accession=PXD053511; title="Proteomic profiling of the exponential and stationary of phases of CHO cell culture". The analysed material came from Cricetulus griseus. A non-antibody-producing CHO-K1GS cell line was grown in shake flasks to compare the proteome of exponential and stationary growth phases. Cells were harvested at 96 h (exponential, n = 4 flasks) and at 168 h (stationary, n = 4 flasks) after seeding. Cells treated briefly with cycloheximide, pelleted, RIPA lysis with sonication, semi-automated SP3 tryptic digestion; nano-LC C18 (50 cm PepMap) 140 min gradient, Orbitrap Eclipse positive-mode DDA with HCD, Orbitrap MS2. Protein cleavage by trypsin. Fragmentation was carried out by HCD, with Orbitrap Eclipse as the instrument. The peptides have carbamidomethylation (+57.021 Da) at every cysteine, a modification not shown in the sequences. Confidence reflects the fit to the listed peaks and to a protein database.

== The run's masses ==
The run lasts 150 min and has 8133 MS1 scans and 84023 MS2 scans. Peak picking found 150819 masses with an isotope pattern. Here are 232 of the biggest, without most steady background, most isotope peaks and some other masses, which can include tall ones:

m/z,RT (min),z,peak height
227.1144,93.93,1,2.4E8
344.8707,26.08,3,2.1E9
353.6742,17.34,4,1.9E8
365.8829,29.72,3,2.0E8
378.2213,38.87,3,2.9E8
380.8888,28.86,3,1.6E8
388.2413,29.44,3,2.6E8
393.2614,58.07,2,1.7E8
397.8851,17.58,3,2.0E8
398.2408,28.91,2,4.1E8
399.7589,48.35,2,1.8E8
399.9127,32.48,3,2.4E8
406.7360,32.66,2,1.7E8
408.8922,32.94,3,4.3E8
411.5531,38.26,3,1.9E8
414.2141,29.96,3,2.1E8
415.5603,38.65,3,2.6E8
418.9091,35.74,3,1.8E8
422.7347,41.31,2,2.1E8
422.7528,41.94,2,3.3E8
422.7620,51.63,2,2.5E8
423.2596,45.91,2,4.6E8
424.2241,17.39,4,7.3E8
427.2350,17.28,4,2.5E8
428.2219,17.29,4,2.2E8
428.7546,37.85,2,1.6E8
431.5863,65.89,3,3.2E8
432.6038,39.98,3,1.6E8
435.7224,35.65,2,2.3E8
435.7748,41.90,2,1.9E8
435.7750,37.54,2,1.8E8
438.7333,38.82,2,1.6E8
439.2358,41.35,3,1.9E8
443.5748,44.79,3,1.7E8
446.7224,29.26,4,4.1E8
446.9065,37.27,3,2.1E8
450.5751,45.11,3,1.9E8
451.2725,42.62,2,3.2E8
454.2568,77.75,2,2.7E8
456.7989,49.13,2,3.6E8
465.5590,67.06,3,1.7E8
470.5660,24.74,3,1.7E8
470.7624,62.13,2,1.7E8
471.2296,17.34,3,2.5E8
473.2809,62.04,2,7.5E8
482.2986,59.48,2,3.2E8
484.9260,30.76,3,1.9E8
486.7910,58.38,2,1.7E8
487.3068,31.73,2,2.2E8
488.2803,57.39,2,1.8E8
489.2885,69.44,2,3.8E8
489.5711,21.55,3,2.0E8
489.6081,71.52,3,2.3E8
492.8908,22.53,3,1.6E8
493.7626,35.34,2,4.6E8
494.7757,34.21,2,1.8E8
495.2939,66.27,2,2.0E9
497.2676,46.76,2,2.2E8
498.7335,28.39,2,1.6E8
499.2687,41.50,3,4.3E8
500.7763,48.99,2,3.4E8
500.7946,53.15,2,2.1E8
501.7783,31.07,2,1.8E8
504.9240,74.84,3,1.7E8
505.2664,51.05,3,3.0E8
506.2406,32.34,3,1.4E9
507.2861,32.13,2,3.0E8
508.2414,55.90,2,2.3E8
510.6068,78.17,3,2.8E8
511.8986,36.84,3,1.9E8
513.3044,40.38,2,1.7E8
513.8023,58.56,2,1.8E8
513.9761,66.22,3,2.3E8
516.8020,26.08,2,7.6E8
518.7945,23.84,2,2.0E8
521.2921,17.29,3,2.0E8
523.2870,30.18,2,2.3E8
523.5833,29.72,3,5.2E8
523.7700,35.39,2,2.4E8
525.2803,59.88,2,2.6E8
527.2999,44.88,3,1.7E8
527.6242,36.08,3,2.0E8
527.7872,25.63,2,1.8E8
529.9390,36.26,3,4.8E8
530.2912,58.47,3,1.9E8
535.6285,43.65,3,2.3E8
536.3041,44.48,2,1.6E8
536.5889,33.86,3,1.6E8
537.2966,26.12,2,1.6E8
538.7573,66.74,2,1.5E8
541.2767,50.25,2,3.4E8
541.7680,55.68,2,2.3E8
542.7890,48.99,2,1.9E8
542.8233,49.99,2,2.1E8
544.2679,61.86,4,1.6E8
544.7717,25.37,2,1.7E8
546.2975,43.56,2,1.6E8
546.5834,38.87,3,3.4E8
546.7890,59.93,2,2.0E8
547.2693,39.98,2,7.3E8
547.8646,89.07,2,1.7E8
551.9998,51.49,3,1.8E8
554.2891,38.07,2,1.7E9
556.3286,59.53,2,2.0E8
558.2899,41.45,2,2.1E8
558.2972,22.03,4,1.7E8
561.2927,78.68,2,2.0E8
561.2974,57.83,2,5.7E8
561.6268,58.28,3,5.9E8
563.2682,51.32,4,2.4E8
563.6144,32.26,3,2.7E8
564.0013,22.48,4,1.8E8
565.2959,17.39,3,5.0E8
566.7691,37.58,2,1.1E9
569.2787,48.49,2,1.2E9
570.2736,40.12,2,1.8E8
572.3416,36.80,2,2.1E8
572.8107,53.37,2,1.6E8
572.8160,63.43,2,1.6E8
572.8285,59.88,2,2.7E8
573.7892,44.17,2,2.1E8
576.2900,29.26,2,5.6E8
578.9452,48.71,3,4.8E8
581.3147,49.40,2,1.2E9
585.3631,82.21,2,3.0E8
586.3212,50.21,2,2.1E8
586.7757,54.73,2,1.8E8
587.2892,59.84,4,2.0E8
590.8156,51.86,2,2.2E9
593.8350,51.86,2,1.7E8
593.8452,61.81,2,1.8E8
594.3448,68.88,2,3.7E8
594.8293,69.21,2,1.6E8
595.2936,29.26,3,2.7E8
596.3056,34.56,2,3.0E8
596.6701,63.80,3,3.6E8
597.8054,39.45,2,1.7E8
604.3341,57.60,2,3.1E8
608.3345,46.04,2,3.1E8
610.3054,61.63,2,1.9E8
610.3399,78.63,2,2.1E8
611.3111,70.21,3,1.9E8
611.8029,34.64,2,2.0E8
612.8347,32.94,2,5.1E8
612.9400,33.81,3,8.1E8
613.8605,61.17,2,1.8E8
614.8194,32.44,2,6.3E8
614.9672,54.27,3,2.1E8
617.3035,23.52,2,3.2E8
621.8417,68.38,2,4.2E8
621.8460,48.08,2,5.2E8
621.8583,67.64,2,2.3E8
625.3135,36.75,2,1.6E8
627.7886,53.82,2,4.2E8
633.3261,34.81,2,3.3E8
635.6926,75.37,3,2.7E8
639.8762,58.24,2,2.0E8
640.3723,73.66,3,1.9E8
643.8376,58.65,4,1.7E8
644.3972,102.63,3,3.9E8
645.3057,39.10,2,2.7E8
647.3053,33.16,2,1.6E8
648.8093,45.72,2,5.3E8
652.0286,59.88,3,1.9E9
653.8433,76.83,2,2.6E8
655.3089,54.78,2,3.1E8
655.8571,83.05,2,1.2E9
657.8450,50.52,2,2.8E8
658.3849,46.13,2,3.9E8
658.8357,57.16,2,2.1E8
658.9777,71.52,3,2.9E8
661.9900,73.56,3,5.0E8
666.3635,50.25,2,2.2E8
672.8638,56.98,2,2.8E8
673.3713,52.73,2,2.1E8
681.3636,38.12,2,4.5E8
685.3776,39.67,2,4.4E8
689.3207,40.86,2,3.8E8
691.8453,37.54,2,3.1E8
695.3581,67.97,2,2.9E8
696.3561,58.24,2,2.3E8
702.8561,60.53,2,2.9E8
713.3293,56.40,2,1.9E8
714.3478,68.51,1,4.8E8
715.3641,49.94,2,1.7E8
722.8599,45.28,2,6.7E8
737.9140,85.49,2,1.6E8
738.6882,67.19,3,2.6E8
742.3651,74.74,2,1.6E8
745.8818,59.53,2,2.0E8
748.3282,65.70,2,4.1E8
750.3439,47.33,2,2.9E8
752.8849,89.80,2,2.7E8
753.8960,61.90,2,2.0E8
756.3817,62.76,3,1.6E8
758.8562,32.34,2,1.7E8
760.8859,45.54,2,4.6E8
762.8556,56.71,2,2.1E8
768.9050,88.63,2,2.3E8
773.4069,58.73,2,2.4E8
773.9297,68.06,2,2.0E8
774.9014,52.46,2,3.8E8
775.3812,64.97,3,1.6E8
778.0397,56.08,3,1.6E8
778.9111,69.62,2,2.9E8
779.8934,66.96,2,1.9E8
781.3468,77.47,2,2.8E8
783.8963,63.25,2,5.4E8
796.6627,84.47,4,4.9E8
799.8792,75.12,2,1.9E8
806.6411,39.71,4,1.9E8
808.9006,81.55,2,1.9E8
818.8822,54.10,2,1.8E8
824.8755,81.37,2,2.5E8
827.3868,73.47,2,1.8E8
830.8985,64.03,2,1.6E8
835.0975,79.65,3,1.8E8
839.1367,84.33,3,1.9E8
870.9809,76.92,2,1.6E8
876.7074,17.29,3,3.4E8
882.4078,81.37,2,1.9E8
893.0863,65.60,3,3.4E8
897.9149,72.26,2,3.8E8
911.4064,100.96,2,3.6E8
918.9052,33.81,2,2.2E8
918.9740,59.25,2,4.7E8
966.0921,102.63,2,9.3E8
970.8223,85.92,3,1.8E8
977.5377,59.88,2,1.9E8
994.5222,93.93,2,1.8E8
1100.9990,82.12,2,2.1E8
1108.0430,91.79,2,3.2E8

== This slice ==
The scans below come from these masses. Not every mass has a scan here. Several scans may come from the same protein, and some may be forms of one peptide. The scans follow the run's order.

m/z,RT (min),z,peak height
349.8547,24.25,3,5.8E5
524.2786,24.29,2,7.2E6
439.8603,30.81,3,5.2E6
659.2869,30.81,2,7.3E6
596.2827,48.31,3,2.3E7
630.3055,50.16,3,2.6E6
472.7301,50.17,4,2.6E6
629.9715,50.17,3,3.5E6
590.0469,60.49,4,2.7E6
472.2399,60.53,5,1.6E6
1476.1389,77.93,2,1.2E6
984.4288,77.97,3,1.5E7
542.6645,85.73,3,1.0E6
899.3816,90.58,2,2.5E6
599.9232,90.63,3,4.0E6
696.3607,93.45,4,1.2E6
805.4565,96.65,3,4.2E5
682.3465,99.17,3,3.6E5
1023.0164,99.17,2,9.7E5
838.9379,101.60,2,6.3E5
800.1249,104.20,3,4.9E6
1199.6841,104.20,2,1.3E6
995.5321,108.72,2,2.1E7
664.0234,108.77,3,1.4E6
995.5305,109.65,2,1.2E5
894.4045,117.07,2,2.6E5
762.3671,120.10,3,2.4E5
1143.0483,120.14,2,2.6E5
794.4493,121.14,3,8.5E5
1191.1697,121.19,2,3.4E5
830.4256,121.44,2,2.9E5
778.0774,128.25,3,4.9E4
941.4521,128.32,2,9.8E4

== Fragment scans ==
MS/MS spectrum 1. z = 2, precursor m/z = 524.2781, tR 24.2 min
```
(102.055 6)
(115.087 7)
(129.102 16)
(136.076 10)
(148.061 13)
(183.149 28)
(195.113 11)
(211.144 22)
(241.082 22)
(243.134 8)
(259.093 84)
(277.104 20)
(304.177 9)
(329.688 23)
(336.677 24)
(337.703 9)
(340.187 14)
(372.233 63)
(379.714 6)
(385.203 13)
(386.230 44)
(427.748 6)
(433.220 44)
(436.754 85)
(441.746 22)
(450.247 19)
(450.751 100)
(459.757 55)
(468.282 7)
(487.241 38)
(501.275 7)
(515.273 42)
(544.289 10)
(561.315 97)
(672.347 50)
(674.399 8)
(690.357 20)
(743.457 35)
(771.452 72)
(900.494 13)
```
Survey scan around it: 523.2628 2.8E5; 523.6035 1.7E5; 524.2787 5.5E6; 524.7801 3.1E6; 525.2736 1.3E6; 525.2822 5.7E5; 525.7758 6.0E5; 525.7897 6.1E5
Candidate: RFEKPLEE
Match probability: 0.99
From: Plasminogen activator inhibitor 1 RNA-binding protein isoform X2 (Serbp1, A0A8C2MCV4)
Identified fragments: b7++ 450.75, b4 561.32, y2-H2O 259.09, b6 771.45, b6++ 386.23, b3 433.22, precursor-H2O++ 515.27, y4 487.24, a6 743.46, int(PL-CO) 183.15, b5++ 329.69, b7-H2O++ 441.75, int(PL) 211.14, y2 277.10, int(PLE) 340.19, y1 148.06, b7 900.49, b4-NH3 544.29, b2 304.18, int(LE) 243.13, int(EKPL) 468.28, Imm-E 102.06

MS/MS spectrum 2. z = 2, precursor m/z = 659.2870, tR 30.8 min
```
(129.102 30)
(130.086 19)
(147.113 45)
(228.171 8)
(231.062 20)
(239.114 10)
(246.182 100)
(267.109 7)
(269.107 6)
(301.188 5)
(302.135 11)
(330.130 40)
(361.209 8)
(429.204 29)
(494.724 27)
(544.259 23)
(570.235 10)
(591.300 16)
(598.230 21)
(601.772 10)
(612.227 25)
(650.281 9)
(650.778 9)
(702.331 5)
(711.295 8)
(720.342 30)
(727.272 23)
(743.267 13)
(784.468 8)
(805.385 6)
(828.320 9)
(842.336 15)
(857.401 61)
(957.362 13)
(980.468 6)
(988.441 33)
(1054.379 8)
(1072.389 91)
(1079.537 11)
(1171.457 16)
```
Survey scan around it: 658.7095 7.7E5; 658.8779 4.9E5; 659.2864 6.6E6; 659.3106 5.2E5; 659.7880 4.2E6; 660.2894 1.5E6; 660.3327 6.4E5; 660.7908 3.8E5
Candidate: DDVMHETEDVK
Match probability: 0.99
From: Cytochrome b-c1 complex subunit 7 (LOC100762374, A0A8C2MX17)
Identified fragments: y2 246.18, b9 1072.39, y7 857.40, y1 147.11, b3 330.13, y8 988.44, y6 720.34, y1-H2O 129.10, y7++ 429.20, y8++ 494.72, y9++ 544.26, b6 727.27, b5 598.23, b2 231.06, y1-NH3 130.09, b10 1171.46, y5 591.30, b8 957.36, a3 302.14, y10++ 601.77, a5 570.24, int(HE-CO) 239.11, precursor-NH3++ 650.78, b7 828.32, precursor-H2O++ 650.28, y3 361.21, y2-H2O 228.17, b9-H2O 1054.38, int(HE) 267.11, int(MH) 269.11, y6-H2O 702.33

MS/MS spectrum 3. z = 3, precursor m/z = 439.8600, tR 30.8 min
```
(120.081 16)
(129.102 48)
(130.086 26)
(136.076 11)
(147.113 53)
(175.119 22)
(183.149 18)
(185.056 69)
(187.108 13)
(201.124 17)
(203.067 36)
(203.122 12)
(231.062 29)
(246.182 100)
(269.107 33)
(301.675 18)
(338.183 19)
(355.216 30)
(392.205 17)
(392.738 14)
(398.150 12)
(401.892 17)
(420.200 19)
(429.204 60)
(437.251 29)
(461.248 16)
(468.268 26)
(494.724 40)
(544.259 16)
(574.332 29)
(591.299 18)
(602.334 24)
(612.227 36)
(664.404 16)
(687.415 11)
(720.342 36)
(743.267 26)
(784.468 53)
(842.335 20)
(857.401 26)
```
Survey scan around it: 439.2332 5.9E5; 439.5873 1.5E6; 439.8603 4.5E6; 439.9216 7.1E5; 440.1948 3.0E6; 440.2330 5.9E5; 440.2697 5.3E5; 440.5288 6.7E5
Same neutral mass as scan 2, in a different charge state and at about the same time. The peaks in common include that scan's y1, y2, y5, y6, y7, y7++, y8++ and y9++.
Candidate: DDVMHETEDVK
Match probability: 0.99
From: Cytochrome b-c1 complex subunit 7 (LOC100762374, A0A8C2MX17)
Identified fragments: y2 246.18, y7++ 429.20, y1 147.11, y1-H2O 129.10, y8++ 494.72, a2 203.07, y6 720.34, int(MH) 269.11, b2 231.06, y1-NH3 130.09, y7 857.40, y7-H2O++ 420.20, y5 591.30, y9++ 544.26, int(MHE) 398.15
Another precursor seems to contribute: LPANHPLLTGQR (3+, m/z 439.59): y1 175.12, y4 461.25, y5 574.33, y6 687.42, y7 784.47

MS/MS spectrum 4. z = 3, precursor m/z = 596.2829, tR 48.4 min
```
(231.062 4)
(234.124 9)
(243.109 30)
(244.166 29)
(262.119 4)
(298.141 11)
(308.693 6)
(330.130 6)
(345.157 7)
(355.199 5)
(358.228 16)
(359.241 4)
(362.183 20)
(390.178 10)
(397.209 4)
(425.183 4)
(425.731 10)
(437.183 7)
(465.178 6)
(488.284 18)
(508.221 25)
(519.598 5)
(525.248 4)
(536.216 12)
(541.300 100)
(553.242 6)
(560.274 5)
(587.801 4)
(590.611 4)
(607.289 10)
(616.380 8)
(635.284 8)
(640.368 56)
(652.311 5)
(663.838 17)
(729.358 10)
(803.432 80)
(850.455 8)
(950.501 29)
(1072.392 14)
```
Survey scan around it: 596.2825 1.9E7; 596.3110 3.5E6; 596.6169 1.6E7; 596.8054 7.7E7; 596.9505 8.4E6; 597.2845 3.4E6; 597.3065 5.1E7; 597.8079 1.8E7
Against scan 2, the neutral mass is about 469.27 Da heavier. The peaks in common include that scan's b2, b3 and b9. Shifted by that mass, divided by the ion's charge: that scan's y1 to 616.38 (y5 here), y7++ to 663.84 (y11++ here), y8++ to 729.36 (y12++ here).
Candidate: DDVMHETEDVKEAIR
Match probability: 0.99
From: Cytochrome b-c1 complex subunit 7 (LOC100762374, A0A8C2MX17)
Identified fragments: y4 488.28, y11++ 663.84, y6++ 358.23, b9 1072.39, y12++ 729.36, y5 616.38, y5++ 308.69, b3 330.13, y13+++ 519.60, precursor-NH3+++ 590.61, b2 231.06, y3 359.24
Another precursor seems to contribute: AGNFYVPAEPK (2+, m/z 596.81): b3 243.11, y2 244.17, b4 390.18, y5 541.30, b5 553.24, y6 640.37, b6 652.31, y7 803.43, y8 950.50

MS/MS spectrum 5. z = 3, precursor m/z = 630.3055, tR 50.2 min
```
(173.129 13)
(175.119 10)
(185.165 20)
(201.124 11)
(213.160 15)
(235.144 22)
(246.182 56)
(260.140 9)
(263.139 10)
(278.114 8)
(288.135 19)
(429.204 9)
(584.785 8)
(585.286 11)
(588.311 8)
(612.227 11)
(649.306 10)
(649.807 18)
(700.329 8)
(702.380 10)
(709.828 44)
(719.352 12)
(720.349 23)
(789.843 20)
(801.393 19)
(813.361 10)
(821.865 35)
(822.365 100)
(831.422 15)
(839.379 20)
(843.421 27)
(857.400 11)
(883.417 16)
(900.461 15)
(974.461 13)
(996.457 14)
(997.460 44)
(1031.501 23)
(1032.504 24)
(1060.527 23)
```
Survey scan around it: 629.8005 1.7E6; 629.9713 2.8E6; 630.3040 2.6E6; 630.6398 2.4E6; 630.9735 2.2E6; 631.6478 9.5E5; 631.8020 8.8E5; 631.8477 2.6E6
Candidate: LGLMRDDVMHETEDVK selected as M+1
Match probability: 0.90
From: Cytochrome b-c1 complex subunit 7 (LOC100762374, A0A8C2MX17)
Identified fragments: b14++ 13C 822.37, y2 246.18, b14++ 821.87, b9 13C 1032.50, y6 720.35, b9 1031.50, b7 801.39, b11++ 13C 649.81, b8 900.46, b10++ 13C 585.29, y7 857.40, b11++ 649.31, y7++ 429.20, b10++ 584.79

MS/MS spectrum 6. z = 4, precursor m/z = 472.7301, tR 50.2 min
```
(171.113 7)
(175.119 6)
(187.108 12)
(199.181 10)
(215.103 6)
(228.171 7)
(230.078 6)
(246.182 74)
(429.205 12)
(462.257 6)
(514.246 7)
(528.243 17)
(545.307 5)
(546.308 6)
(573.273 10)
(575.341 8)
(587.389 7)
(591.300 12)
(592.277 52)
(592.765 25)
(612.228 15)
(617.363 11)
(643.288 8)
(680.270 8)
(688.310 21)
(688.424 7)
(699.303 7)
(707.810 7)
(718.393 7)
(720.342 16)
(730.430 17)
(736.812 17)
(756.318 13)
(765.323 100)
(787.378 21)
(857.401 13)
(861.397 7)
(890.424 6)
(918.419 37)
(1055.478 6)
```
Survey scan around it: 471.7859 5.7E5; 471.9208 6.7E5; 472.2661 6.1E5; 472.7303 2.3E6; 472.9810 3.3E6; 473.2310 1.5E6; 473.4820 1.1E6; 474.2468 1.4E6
Compared with scan 2, the neutral mass is about 570.33 Da heavier. Recurring here: that scan's y2, y5, y6, y7 and y7++.
Candidate: LGLMRDDVMHETEDVK
Match probability: 0.90
From: Cytochrome b-c1 complex subunit 7 (LOC100762374, A0A8C2MX17)
Identified fragments: y2 246.18, y15+++ 592.28, y10-H2O++ 592.77, y6 720.34, y7 857.40, y7++ 429.21, y5 591.30, y14+++ 573.27, b2 171.11, y2-H2O 228.17

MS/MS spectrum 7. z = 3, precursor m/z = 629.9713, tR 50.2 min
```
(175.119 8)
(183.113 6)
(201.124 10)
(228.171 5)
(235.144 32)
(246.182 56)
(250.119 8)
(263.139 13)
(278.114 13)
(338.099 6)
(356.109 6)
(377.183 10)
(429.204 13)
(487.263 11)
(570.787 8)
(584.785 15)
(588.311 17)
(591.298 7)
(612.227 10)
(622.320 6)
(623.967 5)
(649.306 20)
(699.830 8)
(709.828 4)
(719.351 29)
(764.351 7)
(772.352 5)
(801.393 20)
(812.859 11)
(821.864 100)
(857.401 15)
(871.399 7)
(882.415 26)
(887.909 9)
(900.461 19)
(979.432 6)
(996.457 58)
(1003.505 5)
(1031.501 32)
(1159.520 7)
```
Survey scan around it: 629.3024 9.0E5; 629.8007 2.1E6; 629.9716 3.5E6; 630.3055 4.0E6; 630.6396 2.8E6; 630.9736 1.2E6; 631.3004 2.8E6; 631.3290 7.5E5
The same neutral mass as scan 6, in a different charge state and at about the same time. Shared peaks include that scan's y2, y5, y7 and y7++.
Candidate: LGLMRDDVMHETEDVK
Match probability: 0.99
From: Cytochrome b-c1 complex subunit 7 (LOC100762374, A0A8C2MX17)
Identified fragments: b14++ 821.86, y2 246.18, b9 1031.50, b7 801.39, b11++ 649.31, b8 900.46, y7 857.40, b10++ 584.79, y7++ 429.20, b14-H2O++ 812.86, y15++ 887.91, b12++ 699.83, b13++ 764.35, y5 591.30, b15++ 871.40, a9 1003.51, precursor-H2O+++ 623.97, y2-H2O 228.17

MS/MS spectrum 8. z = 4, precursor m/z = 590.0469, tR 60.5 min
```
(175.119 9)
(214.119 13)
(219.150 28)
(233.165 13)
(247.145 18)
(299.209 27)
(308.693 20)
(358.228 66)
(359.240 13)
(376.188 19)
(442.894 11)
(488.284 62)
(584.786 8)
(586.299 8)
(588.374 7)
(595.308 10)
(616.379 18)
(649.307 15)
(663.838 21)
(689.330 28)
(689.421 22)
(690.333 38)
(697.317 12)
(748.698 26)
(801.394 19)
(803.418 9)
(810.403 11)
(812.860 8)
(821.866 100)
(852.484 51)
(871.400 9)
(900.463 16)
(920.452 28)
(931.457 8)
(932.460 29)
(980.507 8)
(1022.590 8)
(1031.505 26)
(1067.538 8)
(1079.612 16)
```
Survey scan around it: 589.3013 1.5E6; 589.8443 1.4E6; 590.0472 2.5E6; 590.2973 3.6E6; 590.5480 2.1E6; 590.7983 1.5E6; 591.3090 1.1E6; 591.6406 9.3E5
Compared with scan 7, this peptide measures about 469.27 Da heavier. Recurring here: that scan's b7, b8, b9, b10++, b11++, b14++ and b15++. Shifted by that mass, divided by the ion's charge: scan 7's y7++ to 663.84 (y11++ here).
Candidate: LGLMRDDVMHETEDVKEAIR
Match probability: 0.99
From: Cytochrome b-c1 complex subunit 7 (LOC100762374, A0A8C2MX17)
Identified fragments: b14++ 821.87, y6++ 358.23, y4 488.28, y19+++ 748.70, b9 1031.51, y11++ 663.84, y5++ 308.69, b7 801.39, y5 616.38, b8 900.46, b11++ 649.31, y3 359.24, y11+++ 442.89, y10++ 595.31, b15++ 871.40, y1 175.12, b10++ 584.79, b14-H2O++ 812.86, y10-H2O++ 586.30

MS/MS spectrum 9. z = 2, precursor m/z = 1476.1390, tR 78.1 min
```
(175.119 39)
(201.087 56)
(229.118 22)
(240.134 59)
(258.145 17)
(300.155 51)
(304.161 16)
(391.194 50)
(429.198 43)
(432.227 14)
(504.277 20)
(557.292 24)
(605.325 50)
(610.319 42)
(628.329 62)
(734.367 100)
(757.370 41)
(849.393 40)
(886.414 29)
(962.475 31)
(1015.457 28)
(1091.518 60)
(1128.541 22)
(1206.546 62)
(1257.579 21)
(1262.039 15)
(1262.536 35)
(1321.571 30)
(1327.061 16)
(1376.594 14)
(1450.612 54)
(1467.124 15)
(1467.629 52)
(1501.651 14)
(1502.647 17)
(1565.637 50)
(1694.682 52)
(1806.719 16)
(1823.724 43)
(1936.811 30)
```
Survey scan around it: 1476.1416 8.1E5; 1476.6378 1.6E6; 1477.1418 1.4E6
Candidate: AEVEKAEEELEEDEDDELDETLSER
Match probability: 0.99
From: Mitochondrial import receptor subunit TOM22 homolog (Tomm22, A0A3L7I2K8)
Identified fragments: y6 734.37, b6 628.33, y10 1206.55, y9 1091.52, int(EK-H2O) 240.13, b2 201.09, y12 1450.61, y14 1694.68, precursor-NH3++ 1467.63, b3 300.16, y3 391.19, y13 1565.64, y5 605.33, y15 1823.72, b4 429.20, b6-H2O 610.32, b7 757.37, y7 849.39, y1 175.12, y21++ 13C 1262.54, y8 962.48, y16 1936.81, y11 1321.57, b8 886.41, b9 1015.46, b5 557.29, int(EV) 229.12, b10 1128.54, b11 1257.58, y4 504.28, b13 13C 1502.65, int(EK) 258.15, y2 304.16, precursor-H2O++ 1467.12, y21++ 1262.04, b13 1501.65

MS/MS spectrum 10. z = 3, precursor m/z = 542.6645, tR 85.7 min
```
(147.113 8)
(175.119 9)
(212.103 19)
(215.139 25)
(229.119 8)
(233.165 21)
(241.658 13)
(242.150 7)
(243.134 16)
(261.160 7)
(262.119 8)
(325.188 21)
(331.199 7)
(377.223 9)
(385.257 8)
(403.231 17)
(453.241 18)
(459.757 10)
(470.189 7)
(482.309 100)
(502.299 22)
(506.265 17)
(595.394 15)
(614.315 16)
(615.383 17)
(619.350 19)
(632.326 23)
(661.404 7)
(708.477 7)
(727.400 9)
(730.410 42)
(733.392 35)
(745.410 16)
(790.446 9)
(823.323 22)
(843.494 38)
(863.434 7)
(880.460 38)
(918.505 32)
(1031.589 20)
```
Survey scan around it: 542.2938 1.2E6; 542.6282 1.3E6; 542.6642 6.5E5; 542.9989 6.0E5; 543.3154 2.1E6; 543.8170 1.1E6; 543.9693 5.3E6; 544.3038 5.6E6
Candidate: LSHPLLEQLLPPLR
Match probability: 0.99
From: Condensin-2 complex subunit G2 isoform 1 (H671_5g14907, A0A061I068)
Identified fragments: y4 482.31, b8 918.51, b9 1031.59, y5 595.39, y4++ 241.66, b8++ 459.76, y1 175.12, b7 790.45, y3 385.26, b6 661.40, y6 708.48
Another precursor seems to contribute: DKTLSSIFNIEMVK (3+, m/z 542.29): y1 147.11, y3 377.22, y4 506.27, y5 619.35, b6 632.33, y6 733.39, b7 745.41, y7 880.46

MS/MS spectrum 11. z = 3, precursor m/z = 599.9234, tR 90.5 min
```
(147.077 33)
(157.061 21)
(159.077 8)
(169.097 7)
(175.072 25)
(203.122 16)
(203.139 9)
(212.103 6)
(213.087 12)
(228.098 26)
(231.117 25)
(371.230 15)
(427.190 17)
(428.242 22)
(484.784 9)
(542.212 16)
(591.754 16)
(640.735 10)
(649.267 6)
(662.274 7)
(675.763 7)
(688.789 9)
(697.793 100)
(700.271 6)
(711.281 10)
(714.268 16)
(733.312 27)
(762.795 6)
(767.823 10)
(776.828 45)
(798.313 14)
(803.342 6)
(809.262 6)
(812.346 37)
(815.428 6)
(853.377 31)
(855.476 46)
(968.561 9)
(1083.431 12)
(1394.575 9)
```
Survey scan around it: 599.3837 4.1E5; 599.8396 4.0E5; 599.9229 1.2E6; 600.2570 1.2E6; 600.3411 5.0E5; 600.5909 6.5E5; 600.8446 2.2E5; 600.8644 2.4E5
Candidate: SSASAPDVDDPEAFPALA and a calcium ion in place of two protons (+37.947 Da), position not fixed by the fragments
Match probability: 0.40
From: Plasminogen activator inhibitor 1 RNA-binding protein isoform X2 (Serbp1, A0A8C2MCV4), if the peptide is right
Identified fragments: b9-H2O 812.35, a2 147.08, b3-H2O 228.10, b2 175.07, b2-H2O 157.06, y4 371.23, y10 1083.43, y13 1394.58, y2 203.14, y8 815.43

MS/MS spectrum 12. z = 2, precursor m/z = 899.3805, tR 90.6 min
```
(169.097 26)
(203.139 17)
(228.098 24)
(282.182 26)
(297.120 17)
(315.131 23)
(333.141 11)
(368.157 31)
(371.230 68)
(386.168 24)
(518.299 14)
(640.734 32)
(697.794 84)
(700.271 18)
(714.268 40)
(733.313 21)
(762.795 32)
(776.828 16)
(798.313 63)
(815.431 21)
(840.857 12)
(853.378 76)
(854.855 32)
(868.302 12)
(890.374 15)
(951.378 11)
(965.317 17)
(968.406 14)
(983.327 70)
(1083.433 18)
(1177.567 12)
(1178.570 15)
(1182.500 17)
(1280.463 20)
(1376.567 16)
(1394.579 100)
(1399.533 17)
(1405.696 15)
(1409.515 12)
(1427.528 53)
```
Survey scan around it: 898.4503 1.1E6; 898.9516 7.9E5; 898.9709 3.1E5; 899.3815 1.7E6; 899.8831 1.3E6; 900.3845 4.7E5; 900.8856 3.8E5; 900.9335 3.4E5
Candidate: SSASAPDVDDPEAFPALA plus a calcium ion in place of two protons (+37.947 Da), site not determined
Match probability: 0.90
From: Plasminogen activator inhibitor 1 RNA-binding protein isoform X2 (Serbp1, A0A8C2MCV4)
Identified fragments: y13 1394.58, b10 983.33, y4 371.23, b14 1427.53, int(AP) 169.10, int(PAL) 282.18, b3-H2O 228.10, b5-H2O 386.17, b4-H2O 315.13, y8 815.43, b13 1280.46, y10 1083.43, b10-H2O 965.32, y2 203.14, y11 1182.50, a14 1399.53, y13-H2O 1376.57, precursor-H2O++ 890.37, y5 518.30, y9 968.41, b14-H2O 1409.52, b4 333.14

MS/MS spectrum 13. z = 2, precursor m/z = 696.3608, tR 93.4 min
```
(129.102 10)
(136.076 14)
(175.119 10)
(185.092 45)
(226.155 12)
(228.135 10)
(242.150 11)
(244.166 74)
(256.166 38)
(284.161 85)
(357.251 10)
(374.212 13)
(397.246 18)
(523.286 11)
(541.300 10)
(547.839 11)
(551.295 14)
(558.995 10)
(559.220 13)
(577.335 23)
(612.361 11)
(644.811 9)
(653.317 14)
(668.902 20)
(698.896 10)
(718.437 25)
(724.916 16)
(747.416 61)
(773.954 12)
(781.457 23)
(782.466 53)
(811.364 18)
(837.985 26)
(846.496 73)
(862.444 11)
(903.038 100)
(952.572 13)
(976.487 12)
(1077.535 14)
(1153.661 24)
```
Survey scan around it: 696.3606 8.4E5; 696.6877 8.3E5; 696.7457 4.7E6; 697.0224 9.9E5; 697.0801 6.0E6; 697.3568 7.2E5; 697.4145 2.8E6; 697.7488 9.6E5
Candidate: none found

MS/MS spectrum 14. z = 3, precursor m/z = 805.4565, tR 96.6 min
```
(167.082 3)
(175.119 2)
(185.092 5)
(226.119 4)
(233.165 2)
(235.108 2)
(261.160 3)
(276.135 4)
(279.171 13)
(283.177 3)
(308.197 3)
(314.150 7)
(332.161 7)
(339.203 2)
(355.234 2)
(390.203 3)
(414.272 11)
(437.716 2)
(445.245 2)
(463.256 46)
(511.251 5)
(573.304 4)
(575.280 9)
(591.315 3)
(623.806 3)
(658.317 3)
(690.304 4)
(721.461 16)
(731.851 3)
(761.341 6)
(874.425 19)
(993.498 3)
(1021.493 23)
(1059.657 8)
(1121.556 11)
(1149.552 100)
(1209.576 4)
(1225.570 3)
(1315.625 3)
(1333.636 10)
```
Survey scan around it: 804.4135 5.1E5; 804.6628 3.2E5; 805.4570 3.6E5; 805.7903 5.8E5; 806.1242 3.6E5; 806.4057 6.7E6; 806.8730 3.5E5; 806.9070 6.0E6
Candidate: QILLGPNTGLSGGM(+15.99)PGALPPLPGKI
Match probability: 0.60
From: Mitochondrial import receptor subunit TOM22 homolog (Tomm22, A0A3L7I2K8), if the peptide is right
Identified fragments: y7 721.46, y4 414.27, y11 1059.66, b3 355.23

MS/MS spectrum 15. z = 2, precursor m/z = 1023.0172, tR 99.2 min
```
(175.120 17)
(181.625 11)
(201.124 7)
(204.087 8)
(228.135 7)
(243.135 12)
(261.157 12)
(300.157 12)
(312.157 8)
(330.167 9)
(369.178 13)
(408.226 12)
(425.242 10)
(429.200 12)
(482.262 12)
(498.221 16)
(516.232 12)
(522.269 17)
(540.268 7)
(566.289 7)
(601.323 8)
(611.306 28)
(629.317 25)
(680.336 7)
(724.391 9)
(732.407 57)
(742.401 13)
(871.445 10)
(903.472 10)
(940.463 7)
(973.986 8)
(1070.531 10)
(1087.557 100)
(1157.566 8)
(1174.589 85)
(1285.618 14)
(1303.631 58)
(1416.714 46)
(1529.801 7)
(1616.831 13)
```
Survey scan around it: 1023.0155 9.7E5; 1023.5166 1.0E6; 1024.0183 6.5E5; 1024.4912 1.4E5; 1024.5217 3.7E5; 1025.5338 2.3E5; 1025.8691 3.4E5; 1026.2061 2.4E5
Candidate: ADLESLLESPSGNPLNFNK
Match probability: 0.99
From: Condensin-2 complex subunit G2 isoform 1 (H671_5g14907, A0A061I068)
Identified fragments: y10 1087.56, y11 1174.59, y12 1303.63, y6 732.41, y13 1416.71, b6-H2O 611.31, b6 629.32, y4 522.27, b5-H2O 498.22, y12-H2O 1285.62, y15 1616.83, b7 742.40, y2 261.16, b5 516.23, int(LE) 243.14, b4 429.20, b3 300.16, y3 408.23, y8 903.47, b8 871.45, y10-NH3 1070.53, int(LES) 330.17, b7-H2O 724.39, y11-NH3 1157.57, a6 601.32, int(LES-H2O) 312.16, int(LN) 228.14, int(SL) 201.12, y14 1529.80, b9-H2O 940.46

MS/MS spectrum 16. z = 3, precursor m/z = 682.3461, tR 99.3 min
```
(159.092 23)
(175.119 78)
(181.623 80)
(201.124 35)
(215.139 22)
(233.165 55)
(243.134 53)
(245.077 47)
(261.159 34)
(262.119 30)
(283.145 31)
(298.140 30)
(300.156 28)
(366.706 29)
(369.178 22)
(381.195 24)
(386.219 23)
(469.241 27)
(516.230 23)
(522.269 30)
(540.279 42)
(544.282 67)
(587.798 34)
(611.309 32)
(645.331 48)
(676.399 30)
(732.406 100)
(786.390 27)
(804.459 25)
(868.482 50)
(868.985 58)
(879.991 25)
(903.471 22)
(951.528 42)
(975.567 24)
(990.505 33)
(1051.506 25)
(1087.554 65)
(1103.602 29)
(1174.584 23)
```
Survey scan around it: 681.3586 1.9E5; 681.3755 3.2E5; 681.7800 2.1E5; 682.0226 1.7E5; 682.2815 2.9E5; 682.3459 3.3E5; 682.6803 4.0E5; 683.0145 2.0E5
The same neutral mass as scan 15, in a different charge state and at about the same time. Shared peaks include scan 15's b3, b5, y2, y4, y6, y8, y10 and y11.
Candidate: ADLESLLESPSGNPLNFNK
Match probability: 0.99
From: Condensin-2 complex subunit G2 isoform 1 (H671_5g14907, A0A061I068)
Identified fragments: y6 732.41, y10++ 544.28, y10 1087.55, y11++ 587.80, y2 261.16, y9 990.51, b6-H2O 611.31, y4 522.27, y6++ 366.71, b3 300.16, y11 1174.58, b5 516.23, y8 903.47

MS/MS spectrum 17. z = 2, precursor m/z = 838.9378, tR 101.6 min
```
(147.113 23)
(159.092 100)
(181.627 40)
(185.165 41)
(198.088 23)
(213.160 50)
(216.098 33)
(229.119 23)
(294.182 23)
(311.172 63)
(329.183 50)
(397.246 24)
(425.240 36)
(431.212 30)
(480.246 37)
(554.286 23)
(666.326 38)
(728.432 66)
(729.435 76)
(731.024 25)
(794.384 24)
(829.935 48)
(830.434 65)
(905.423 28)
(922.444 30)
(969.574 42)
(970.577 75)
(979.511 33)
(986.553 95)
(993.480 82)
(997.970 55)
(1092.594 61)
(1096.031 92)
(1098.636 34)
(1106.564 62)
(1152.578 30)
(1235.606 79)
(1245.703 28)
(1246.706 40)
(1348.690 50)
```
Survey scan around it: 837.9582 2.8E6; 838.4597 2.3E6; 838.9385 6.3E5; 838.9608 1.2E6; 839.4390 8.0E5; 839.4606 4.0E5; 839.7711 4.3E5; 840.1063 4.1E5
Candidate: QSIIELAQQWGEFK
Match probability: 0.99
From: Branched-chain-amino-acid aminotransferase (Bcat1, A0A8C2M2P4)
Identified fragments: Imm-W 159.09, y8 993.48, y10 1235.61, precursor-H2O++ 13C 830.43, b3-H2O 311.17, y9 1106.56, b3 329.18, y11 1348.69, precursor-H2O++ 829.94, y5 666.33, y4 480.25, b4-NH3 425.24, b2 216.10, y7 922.44, y7-NH3 905.42, y6 794.38, y2 294.18, b5-NH3 554.29, y1 147.11, b2-H2O 198.09

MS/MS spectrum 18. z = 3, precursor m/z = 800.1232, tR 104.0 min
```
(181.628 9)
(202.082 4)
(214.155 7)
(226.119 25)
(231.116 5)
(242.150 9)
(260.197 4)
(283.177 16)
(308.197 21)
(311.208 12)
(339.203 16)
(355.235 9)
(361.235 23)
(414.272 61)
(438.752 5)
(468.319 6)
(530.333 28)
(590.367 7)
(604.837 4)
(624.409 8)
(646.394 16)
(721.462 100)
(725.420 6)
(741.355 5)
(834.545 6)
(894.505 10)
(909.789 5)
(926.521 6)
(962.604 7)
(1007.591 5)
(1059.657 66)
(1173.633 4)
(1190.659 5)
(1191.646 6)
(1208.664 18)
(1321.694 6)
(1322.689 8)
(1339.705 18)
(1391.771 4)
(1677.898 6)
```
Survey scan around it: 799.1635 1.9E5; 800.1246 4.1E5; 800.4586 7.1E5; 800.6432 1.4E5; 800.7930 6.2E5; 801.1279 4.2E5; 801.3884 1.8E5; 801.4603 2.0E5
Candidate: QILLGPNTGLSGGMPGALPPLPGKI
Match probability: 0.99
From: Mitochondrial import receptor subunit TOM22 homolog (Tomm22, A0A3L7I2K8)
Identified fragments: y7 721.46, y11 1059.66, y4 414.27, y11++ 530.33, int(PGA) 226.12, y7++ 361.24, int(LPP) 308.20, b13 1208.66, b14 1339.71, int(PGAL) 339.20, int(PGK) 283.18, b9 894.51, b3 355.24, b2 242.15, y6 624.41, b14-NH3 1322.69, y10 962.60, int(PPLPGK) 590.37, a2 214.16, b4 468.32, b13-NH3 1191.65, b14-H2O 1321.69, b18 1677.90, y8 834.55, b13-H2O 1190.66, b10 1007.59, y2 260.20, y15 1391.77, int(SGG) 202.08

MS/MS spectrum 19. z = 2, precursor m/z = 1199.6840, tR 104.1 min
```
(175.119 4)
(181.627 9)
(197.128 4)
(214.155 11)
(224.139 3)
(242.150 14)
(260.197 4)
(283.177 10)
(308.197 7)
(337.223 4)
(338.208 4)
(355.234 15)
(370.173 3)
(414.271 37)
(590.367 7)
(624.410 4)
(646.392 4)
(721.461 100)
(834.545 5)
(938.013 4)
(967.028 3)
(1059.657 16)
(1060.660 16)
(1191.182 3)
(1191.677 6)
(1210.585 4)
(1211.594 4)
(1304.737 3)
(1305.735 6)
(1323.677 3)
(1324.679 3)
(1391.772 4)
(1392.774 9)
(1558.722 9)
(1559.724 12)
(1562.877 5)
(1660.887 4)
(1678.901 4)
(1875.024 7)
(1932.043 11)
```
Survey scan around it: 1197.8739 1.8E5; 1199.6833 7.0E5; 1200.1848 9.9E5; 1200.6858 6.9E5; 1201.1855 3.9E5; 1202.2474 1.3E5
Same neutral mass as scan 18, in a different charge state and at about the same time. Shared peaks include that scan's b3, y2, y4, y6, y7, y8, y11 and y15.
Candidate: QILLGPNTGLSGGMPGALPPLPGKI
Match probability: 0.90
From: Mitochondrial import receptor subunit TOM22 homolog (Tomm22, A0A3L7I2K8)
Identified fragments: y7 721.46, y4 414.27, y11 1059.66, y11 13C 1060.66, b3 355.23, b2 242.15, a2 214.16, int(PGK) 283.18, int(LPP) 308.20, int(PPLPGK) 590.37, y8 834.55, b18-NH3 1660.89, b3-H2O 337.22, b3-NH3 338.21, y15 1391.77, y2 260.20, y6 624.41, int(GPNT) 370.17, y14 1304.74, b2-H2O 224.14

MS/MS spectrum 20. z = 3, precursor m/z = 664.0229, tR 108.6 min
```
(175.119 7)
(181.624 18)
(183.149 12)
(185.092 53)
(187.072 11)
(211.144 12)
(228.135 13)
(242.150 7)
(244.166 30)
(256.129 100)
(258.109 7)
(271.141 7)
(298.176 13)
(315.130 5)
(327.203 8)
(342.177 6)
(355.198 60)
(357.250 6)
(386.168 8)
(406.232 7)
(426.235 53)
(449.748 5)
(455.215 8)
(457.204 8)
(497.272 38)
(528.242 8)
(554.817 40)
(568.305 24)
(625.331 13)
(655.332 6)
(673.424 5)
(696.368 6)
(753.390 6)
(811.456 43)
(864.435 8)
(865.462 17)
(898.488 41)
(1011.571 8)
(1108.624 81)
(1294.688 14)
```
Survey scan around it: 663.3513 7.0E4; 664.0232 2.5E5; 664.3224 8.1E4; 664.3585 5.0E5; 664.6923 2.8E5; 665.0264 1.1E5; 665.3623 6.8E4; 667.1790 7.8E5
Candidate: (+42.01)-AAAVAAAGAGEPLSPDELLPK
Match probability: 0.99
From: Mitochondrial import receptor subunit TOM22 homolog (Tomm22, A0A3L7I2K8)
Identified fragments: b3 256.13, y10 1108.62, b4 355.20, b2 185.09, b5 426.24, y7 811.46, y8 898.49, y10++ 554.82, b6 497.27, y2 244.17, b7 568.31, y12 1294.69, b8 625.33, a3 228.14, int(PLS) 298.18, int(PL) 211.14, int(PL-CO) 183.15, int(GE) 187.07, y9 1011.57, a4 327.20, int(PDEL) 455.22, int(AGE) 258.11, int(AAAG) 271.14, int(AAV) 242.15, y7++ 406.23, y3 357.25, b10 753.39, b9 696.37, y8++ 449.75, int(GAGE) 315.13

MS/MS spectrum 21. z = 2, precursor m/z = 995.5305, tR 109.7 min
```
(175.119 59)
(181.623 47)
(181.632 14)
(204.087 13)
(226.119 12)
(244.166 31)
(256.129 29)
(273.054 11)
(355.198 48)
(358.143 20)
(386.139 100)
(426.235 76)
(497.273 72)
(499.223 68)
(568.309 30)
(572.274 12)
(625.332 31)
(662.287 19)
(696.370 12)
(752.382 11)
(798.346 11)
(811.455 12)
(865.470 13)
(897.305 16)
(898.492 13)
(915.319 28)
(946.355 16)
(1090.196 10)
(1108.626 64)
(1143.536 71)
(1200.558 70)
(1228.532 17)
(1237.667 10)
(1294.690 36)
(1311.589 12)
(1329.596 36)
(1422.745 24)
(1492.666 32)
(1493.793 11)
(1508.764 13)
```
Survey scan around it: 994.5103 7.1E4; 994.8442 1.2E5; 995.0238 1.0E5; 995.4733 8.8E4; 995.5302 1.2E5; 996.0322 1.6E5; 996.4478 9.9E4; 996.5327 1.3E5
Same neutral mass as scan 20, in a different charge state. The peaks in common include that scan's b7, b8, b9, y2, y7, y8, y10 and y12.
Candidate: (+42.01)-AAAVAAAGAGEPLSPDELLPK
Match probability: 0.99
From: Mitochondrial import receptor subunit TOM22 homolog (Tomm22, A0A3L7I2K8)
Identified fragments: b5 426.24, b6 497.27, y10 1108.63, b4 355.20, y12 1294.69, b8 625.33, y2 244.17, b7 568.31, b3 256.13, y14 1422.75, y8 898.49, y7 811.46, b9 696.37, y15 1493.79, y11 1237.67

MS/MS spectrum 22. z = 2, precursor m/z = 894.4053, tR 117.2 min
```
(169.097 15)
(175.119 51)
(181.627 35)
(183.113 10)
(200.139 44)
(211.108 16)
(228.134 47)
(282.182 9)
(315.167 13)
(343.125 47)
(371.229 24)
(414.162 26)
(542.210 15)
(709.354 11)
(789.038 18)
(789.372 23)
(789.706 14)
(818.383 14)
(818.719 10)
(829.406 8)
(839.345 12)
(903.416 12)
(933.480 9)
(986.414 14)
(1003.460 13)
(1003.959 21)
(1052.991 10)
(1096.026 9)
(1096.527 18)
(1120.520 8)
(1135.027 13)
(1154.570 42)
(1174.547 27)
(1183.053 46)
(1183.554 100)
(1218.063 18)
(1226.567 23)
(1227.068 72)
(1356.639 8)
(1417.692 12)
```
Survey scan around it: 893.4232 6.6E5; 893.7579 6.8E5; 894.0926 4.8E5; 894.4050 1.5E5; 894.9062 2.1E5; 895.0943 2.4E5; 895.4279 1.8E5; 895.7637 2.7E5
Candidate: SSAS(+27.99)APDVDDPEAFPALA
Match probability: 0.10
Competing matches: S(+27.99)SASAPDVDDPEAFPALA, probability 0.10; SS(+27.99)ASAPDVDDPEAFPALA, probability 0.10; (+27.99)-SSASAPDVDDPEAFPALA, probability 0.10
These differ only in where the modification sits.
From: Plasminogen activator inhibitor 1 RNA-binding protein isoform X2 (Serbp1, A0A8C2MCV4), if the peptide is right
Identified fragments for the first candidate: b4-H2O 343.13, b5-H2O 414.16, y4 371.23, y13 1356.64

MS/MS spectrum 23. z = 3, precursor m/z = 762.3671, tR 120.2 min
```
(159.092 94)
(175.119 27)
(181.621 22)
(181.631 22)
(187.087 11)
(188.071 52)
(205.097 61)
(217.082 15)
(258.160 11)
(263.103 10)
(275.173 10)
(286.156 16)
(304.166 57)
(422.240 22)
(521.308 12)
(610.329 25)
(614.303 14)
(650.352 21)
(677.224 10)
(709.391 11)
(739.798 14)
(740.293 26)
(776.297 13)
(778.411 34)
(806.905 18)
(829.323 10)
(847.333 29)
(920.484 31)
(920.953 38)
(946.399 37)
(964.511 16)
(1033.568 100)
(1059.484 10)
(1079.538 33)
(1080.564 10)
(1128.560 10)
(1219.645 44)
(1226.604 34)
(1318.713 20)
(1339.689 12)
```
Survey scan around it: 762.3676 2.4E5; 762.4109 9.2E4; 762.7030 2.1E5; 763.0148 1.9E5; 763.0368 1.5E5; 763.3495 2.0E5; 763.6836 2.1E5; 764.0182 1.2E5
Candidate: TDSDEEVAVLFDSVQEVFQK
Match probability: 0.99
From: Condensin-2 complex subunit G2 isoform 1 (H671_5g14907, A0A061I068)
Identified fragments: b9 946.40, y10 1226.60, y6 778.41, y9 1079.54, b8 847.33, y3 422.24, y5 650.35, y8 964.51, b2 217.08, b7 776.30, y11 1339.69, y4 521.31, b6 677.22, y2 275.17, b10 1059.48, b8-H2O 829.32

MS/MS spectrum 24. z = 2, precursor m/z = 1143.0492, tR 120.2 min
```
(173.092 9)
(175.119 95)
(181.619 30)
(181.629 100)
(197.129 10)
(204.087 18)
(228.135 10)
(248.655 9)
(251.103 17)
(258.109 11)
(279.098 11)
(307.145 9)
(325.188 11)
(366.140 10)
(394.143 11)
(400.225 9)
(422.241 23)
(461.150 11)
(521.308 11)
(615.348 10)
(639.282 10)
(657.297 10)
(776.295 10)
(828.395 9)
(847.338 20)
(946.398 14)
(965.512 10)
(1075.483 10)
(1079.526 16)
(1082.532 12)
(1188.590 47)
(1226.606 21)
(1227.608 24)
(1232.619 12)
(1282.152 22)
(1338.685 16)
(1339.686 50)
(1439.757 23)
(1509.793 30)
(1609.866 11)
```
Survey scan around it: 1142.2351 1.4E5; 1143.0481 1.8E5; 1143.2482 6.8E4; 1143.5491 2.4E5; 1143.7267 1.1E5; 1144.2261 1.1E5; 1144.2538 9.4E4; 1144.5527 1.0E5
Same neutral mass as scan 23, in a different charge state and at about the same time. Recurring here: that scan's b7, b8, b9, y3, y4, y9, y10 and y11.
Candidate: TDSDEEVAVLFDSVQEVFQK
Match probability: 0.90
From: Condensin-2 complex subunit G2 isoform 1 (H671_5g14907, A0A061I068)
Identified fragments: y11 1339.69, y13 1509.79, y10 13C 1227.61, y3 422.24, y10 1226.61, b8 847.34, y9 1079.53, b9 946.40, int(SDEE) 461.15, y4 521.31, b7 776.30

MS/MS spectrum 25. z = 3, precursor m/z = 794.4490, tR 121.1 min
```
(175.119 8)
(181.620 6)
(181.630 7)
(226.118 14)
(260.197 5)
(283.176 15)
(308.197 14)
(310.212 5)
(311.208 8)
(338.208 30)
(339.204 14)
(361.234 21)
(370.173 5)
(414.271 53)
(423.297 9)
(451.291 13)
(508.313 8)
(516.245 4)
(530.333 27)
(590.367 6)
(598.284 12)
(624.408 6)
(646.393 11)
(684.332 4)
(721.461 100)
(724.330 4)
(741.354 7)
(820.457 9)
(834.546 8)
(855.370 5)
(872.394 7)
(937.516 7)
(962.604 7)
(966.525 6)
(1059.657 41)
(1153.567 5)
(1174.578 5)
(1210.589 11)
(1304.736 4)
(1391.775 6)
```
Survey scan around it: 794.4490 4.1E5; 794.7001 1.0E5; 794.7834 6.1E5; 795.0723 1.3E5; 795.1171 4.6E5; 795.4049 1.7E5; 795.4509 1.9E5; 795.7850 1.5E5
Compared with scan 18, this peptide measures about 17.02 Da lighter. Recurring here: that scan's y6, y7, y7++, y8, y10, y11, y11++ and y15. Moved by the same mass: scan 18's b3 to 338.21, b4 to 451.29.
Candidate: (-17.03)-QILLGPNTGLSGGMPGALPPLPGKI
Match probability: 0.99
From: Mitochondrial import receptor subunit TOM22 homolog (Tomm22, A0A3L7I2K8)
Identified fragments: y7 721.46, y4 414.27, y11 1059.66, b3 338.21, y11++ 530.33, y7++ 361.23, int(PGK) 283.18, int(PGA) 226.12, int(LPP) 308.20, int(PGAL) 339.20, b4 451.29, a4 423.30, b8 820.46, y8 834.55, b5 508.31, y10 962.60, y20++ 937.52, int(PPLPGK) 590.37, y6 624.41, y15 1391.78, int(GPNT) 370.17, a3 310.21, y2 260.20, y14 1304.74

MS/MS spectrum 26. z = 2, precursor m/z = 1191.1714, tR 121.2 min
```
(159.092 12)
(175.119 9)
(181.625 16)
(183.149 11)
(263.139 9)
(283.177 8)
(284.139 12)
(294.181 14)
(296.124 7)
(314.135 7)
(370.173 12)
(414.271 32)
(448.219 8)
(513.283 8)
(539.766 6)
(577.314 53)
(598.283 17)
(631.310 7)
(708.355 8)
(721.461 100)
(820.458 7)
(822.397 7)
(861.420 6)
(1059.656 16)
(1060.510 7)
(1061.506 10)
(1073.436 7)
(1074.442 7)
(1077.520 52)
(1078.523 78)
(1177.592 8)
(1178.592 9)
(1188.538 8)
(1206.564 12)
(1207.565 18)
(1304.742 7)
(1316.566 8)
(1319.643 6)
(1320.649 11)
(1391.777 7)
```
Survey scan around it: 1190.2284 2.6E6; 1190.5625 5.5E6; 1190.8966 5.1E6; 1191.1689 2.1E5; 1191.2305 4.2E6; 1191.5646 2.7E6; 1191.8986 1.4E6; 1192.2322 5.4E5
The same neutral mass as scan 25, at another charge and at about the same time. Shared peaks include that scan's b8, y4, y7, y11, y14 and y15.
Candidate: (-17.03)-QILLGPNTGLSGGMPGALPPLPGKI
Match probability: 0.90
From: Mitochondrial import receptor subunit TOM22 homolog (Tomm22, A0A3L7I2K8)
Identified fragments: y7 721.46, y4 414.27, y11 1059.66, int(GPNT) 370.17, int(PGK) 283.18, y15 1391.78, b8 820.46, y14 1304.74

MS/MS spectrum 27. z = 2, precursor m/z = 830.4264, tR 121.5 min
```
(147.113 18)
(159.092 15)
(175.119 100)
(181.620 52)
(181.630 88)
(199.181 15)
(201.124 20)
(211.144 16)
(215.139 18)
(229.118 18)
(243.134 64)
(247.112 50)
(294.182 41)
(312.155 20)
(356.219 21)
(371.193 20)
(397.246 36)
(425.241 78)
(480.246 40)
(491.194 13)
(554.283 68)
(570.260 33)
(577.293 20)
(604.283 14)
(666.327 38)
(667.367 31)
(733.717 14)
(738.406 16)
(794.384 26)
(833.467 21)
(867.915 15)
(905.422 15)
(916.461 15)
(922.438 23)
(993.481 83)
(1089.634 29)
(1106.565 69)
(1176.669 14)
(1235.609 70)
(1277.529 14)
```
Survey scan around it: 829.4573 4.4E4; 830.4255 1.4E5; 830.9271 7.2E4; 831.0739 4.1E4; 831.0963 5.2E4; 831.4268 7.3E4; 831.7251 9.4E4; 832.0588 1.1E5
Against scan 17, the neutral mass is about 17.02 Da lighter. Recurring here: scan 17's y2, y4, y5, y6, y7, y8, y9 and y10. Shifted by that mass: that scan's b3 to 312.16.
Candidate: (-17.03)-QSIIELAQQWGEFK
Match probability: 0.99
From: Branched-chain-amino-acid aminotransferase (Bcat1, A0A8C2M2P4)
Identified fragments: y8 993.48, b4 425.24, y10 1235.61, y9 1106.57, b5 554.28, int(IE) 243.13, y2 294.18, y4 480.25, y5 666.33, a4 397.25, b6 667.37, y6 794.38, y7 922.44, int(IIE) 356.22, b3 312.16, int(SI) 201.12, int(IE-CO) 215.14, y1 147.11, b7 738.41, Imm-W 159.09, y7-NH3 905.42

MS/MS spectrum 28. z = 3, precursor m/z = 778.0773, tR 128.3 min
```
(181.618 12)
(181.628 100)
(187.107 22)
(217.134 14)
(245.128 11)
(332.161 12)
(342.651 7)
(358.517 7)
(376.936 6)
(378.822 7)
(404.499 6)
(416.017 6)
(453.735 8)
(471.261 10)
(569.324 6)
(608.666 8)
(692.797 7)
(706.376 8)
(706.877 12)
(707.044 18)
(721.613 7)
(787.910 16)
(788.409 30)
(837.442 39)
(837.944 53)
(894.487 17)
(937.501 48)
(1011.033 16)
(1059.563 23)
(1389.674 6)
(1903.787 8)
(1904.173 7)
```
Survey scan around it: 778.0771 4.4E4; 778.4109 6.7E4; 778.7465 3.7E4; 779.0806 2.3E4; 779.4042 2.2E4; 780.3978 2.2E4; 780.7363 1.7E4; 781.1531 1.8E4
Candidate: unassigned

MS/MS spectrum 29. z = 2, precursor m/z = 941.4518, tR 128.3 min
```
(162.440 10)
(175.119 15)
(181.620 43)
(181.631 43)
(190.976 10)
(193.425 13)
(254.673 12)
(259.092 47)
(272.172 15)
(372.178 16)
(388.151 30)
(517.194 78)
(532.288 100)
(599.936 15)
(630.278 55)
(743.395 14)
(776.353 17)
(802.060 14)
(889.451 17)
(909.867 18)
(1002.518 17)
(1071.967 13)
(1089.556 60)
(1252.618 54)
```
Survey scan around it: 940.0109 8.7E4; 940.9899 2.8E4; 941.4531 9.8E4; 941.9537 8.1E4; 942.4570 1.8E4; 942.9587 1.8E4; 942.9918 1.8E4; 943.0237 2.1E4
Candidate: (-17.03)-QFEELYSLLEDPYPR
Match probability: 0.99
From: Condensin-2 complex subunit G2 isoform 1 (H671_5g14907, A0A061I068)
Identified fragments: y4 532.29, b4 517.19, y9 1089.56, b5 630.28, y10 1252.62, int(EE) 259.09, b3 388.15, y6 776.35, y8 1002.52, int(EEL) 372.18, y2 272.17, y1 175.12

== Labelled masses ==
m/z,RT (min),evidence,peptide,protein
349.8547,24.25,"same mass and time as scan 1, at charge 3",RFEKPLEE,Serbp1
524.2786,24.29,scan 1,RFEKPLEE,Serbp1
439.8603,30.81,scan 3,DDVMHETEDVK,Cytochrome b-c1 complex subunit 7 (A0A8C2MX17)
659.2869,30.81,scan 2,DDVMHETEDVK,Cytochrome b-c1 complex subunit 7 (A0A8C2MX17)
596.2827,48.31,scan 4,DDVMHETEDVKEAIR,Cytochrome b-c1 complex subunit 7 (A0A8C2MX17)
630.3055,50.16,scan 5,LGLMRDDVMHETEDVK selected as M+1,Cytochrome b-c1 complex subunit 7 (A0A8C2MX17)
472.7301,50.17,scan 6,LGLMRDDVMHETEDVK,Cytochrome b-c1 complex subunit 7 (A0A8C2MX17)
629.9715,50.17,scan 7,LGLMRDDVMHETEDVK,Cytochrome b-c1 complex subunit 7 (A0A8C2MX17)
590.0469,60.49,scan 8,LGLMRDDVMHETEDVKEAIR,Cytochrome b-c1 complex subunit 7 (A0A8C2MX17)
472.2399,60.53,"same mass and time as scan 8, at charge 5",LGLMRDDVMHETEDVKEAIR,Cytochrome b-c1 complex subunit 7 (A0A8C2MX17)
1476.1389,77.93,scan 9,AEVEKAEEELEEDEDDELDETLSER,Tomm22
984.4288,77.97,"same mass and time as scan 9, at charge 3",AEVEKAEEELEEDEDDELDETLSER,Tomm22
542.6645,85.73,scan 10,LSHPLLEQLLPPLR,Condensin-2 complex subunit G2 isoform 1 (A0A061I068)
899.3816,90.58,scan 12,"SSASAPDVDDPEAFPALA and a calcium ion in place of two protons (+37.947 Da), position not fixed by the fragments",Serbp1
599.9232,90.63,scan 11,SSASAPDVDDPEAFPALA + a calcium ion in place of two protons (+37.947 Da) (site open) (only a guess),"Serbp1, if the peptide is right"
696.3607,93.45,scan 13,no label,-
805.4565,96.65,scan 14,QILLGPNTGLSGGM(+15.99)PGALPPLPGKI (uncertain),"Tomm22, if the peptide is right"
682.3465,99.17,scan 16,ADLESLLESPSGNPLNFNK,Condensin-2 complex subunit G2 isoform 1 (A0A061I068)
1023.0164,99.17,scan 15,ADLESLLESPSGNPLNFNK,Condensin-2 complex subunit G2 isoform 1 (A0A061I068)
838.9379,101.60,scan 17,QSIIELAQQWGEFK,Bcat1
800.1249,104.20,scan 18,QILLGPNTGLSGGMPGALPPLPGKI,Tomm22
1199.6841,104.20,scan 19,QILLGPNTGLSGGMPGALPPLPGKI,Tomm22
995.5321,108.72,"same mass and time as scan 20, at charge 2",(+42.01)-AAAVAAAGAGEPLSPDELLPK,Tomm22
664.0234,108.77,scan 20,(+42.01)-AAAVAAAGAGEPLSPDELLPK,Tomm22
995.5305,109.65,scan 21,(+42.01)-AAAVAAAGAGEPLSPDELLPK,Tomm22
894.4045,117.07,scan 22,SSAS(+27.99)APDVDDPEAFPALA (only a guess),"Serbp1, if the peptide is right"
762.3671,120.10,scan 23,TDSDEEVAVLFDSVQEVFQK,Condensin-2 complex subunit G2 isoform 1 (A0A061I068)
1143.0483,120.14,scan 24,TDSDEEVAVLFDSVQEVFQK,Condensin-2 complex subunit G2 isoform 1 (A0A061I068)
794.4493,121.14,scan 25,(-17.03)-QILLGPNTGLSGGMPGALPPLPGKI,Tomm22
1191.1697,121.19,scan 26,(-17.03)-QILLGPNTGLSGGMPGALPPLPGKI,Tomm22
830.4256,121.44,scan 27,(-17.03)-QSIIELAQQWGEFK,Bcat1
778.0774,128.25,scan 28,no label,-
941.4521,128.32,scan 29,(-17.03)-QFEELYSLLEDPYPR,Condensin-2 complex subunit G2 isoform 1 (A0A061I068)

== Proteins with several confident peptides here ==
- Scans 1 and 12: 2 peptides of Plasminogen activator inhibitor 1 RNA-binding protein isoform X2 (Serbp1, A0A8C2MCV4). These scans cover residues 137-144 and 390-407 of its 407 residues. Scans 11 and 22 may belong here too.
- Scans 2, 3, 4, 5, 6, 7 and 8: 4 peptides of Cytochrome b-c1 complex subunit 7 (LOC100762374, A0A8C2MX17). These scans cover residues 30-49 of its 111 residues.
- Scans 9, 18, 19, 20, 21, 25 and 26: 3 peptides of Mitochondrial import receptor subunit TOM22 homolog (Tomm22, A0A3L7I2K8). These scans cover residues 2-47 and 118-142 of its 142 residues. Scan 14 may belong here too.
- Scans 10, 15, 16, 23, 24 and 29: 4 peptides of Condensin-2 complex subunit G2 isoform 1 (H671_5g14907, A0A061I068). These scans cover residues 426-440, 501-514, 843-861 and 987-1006 of its 1189 residues.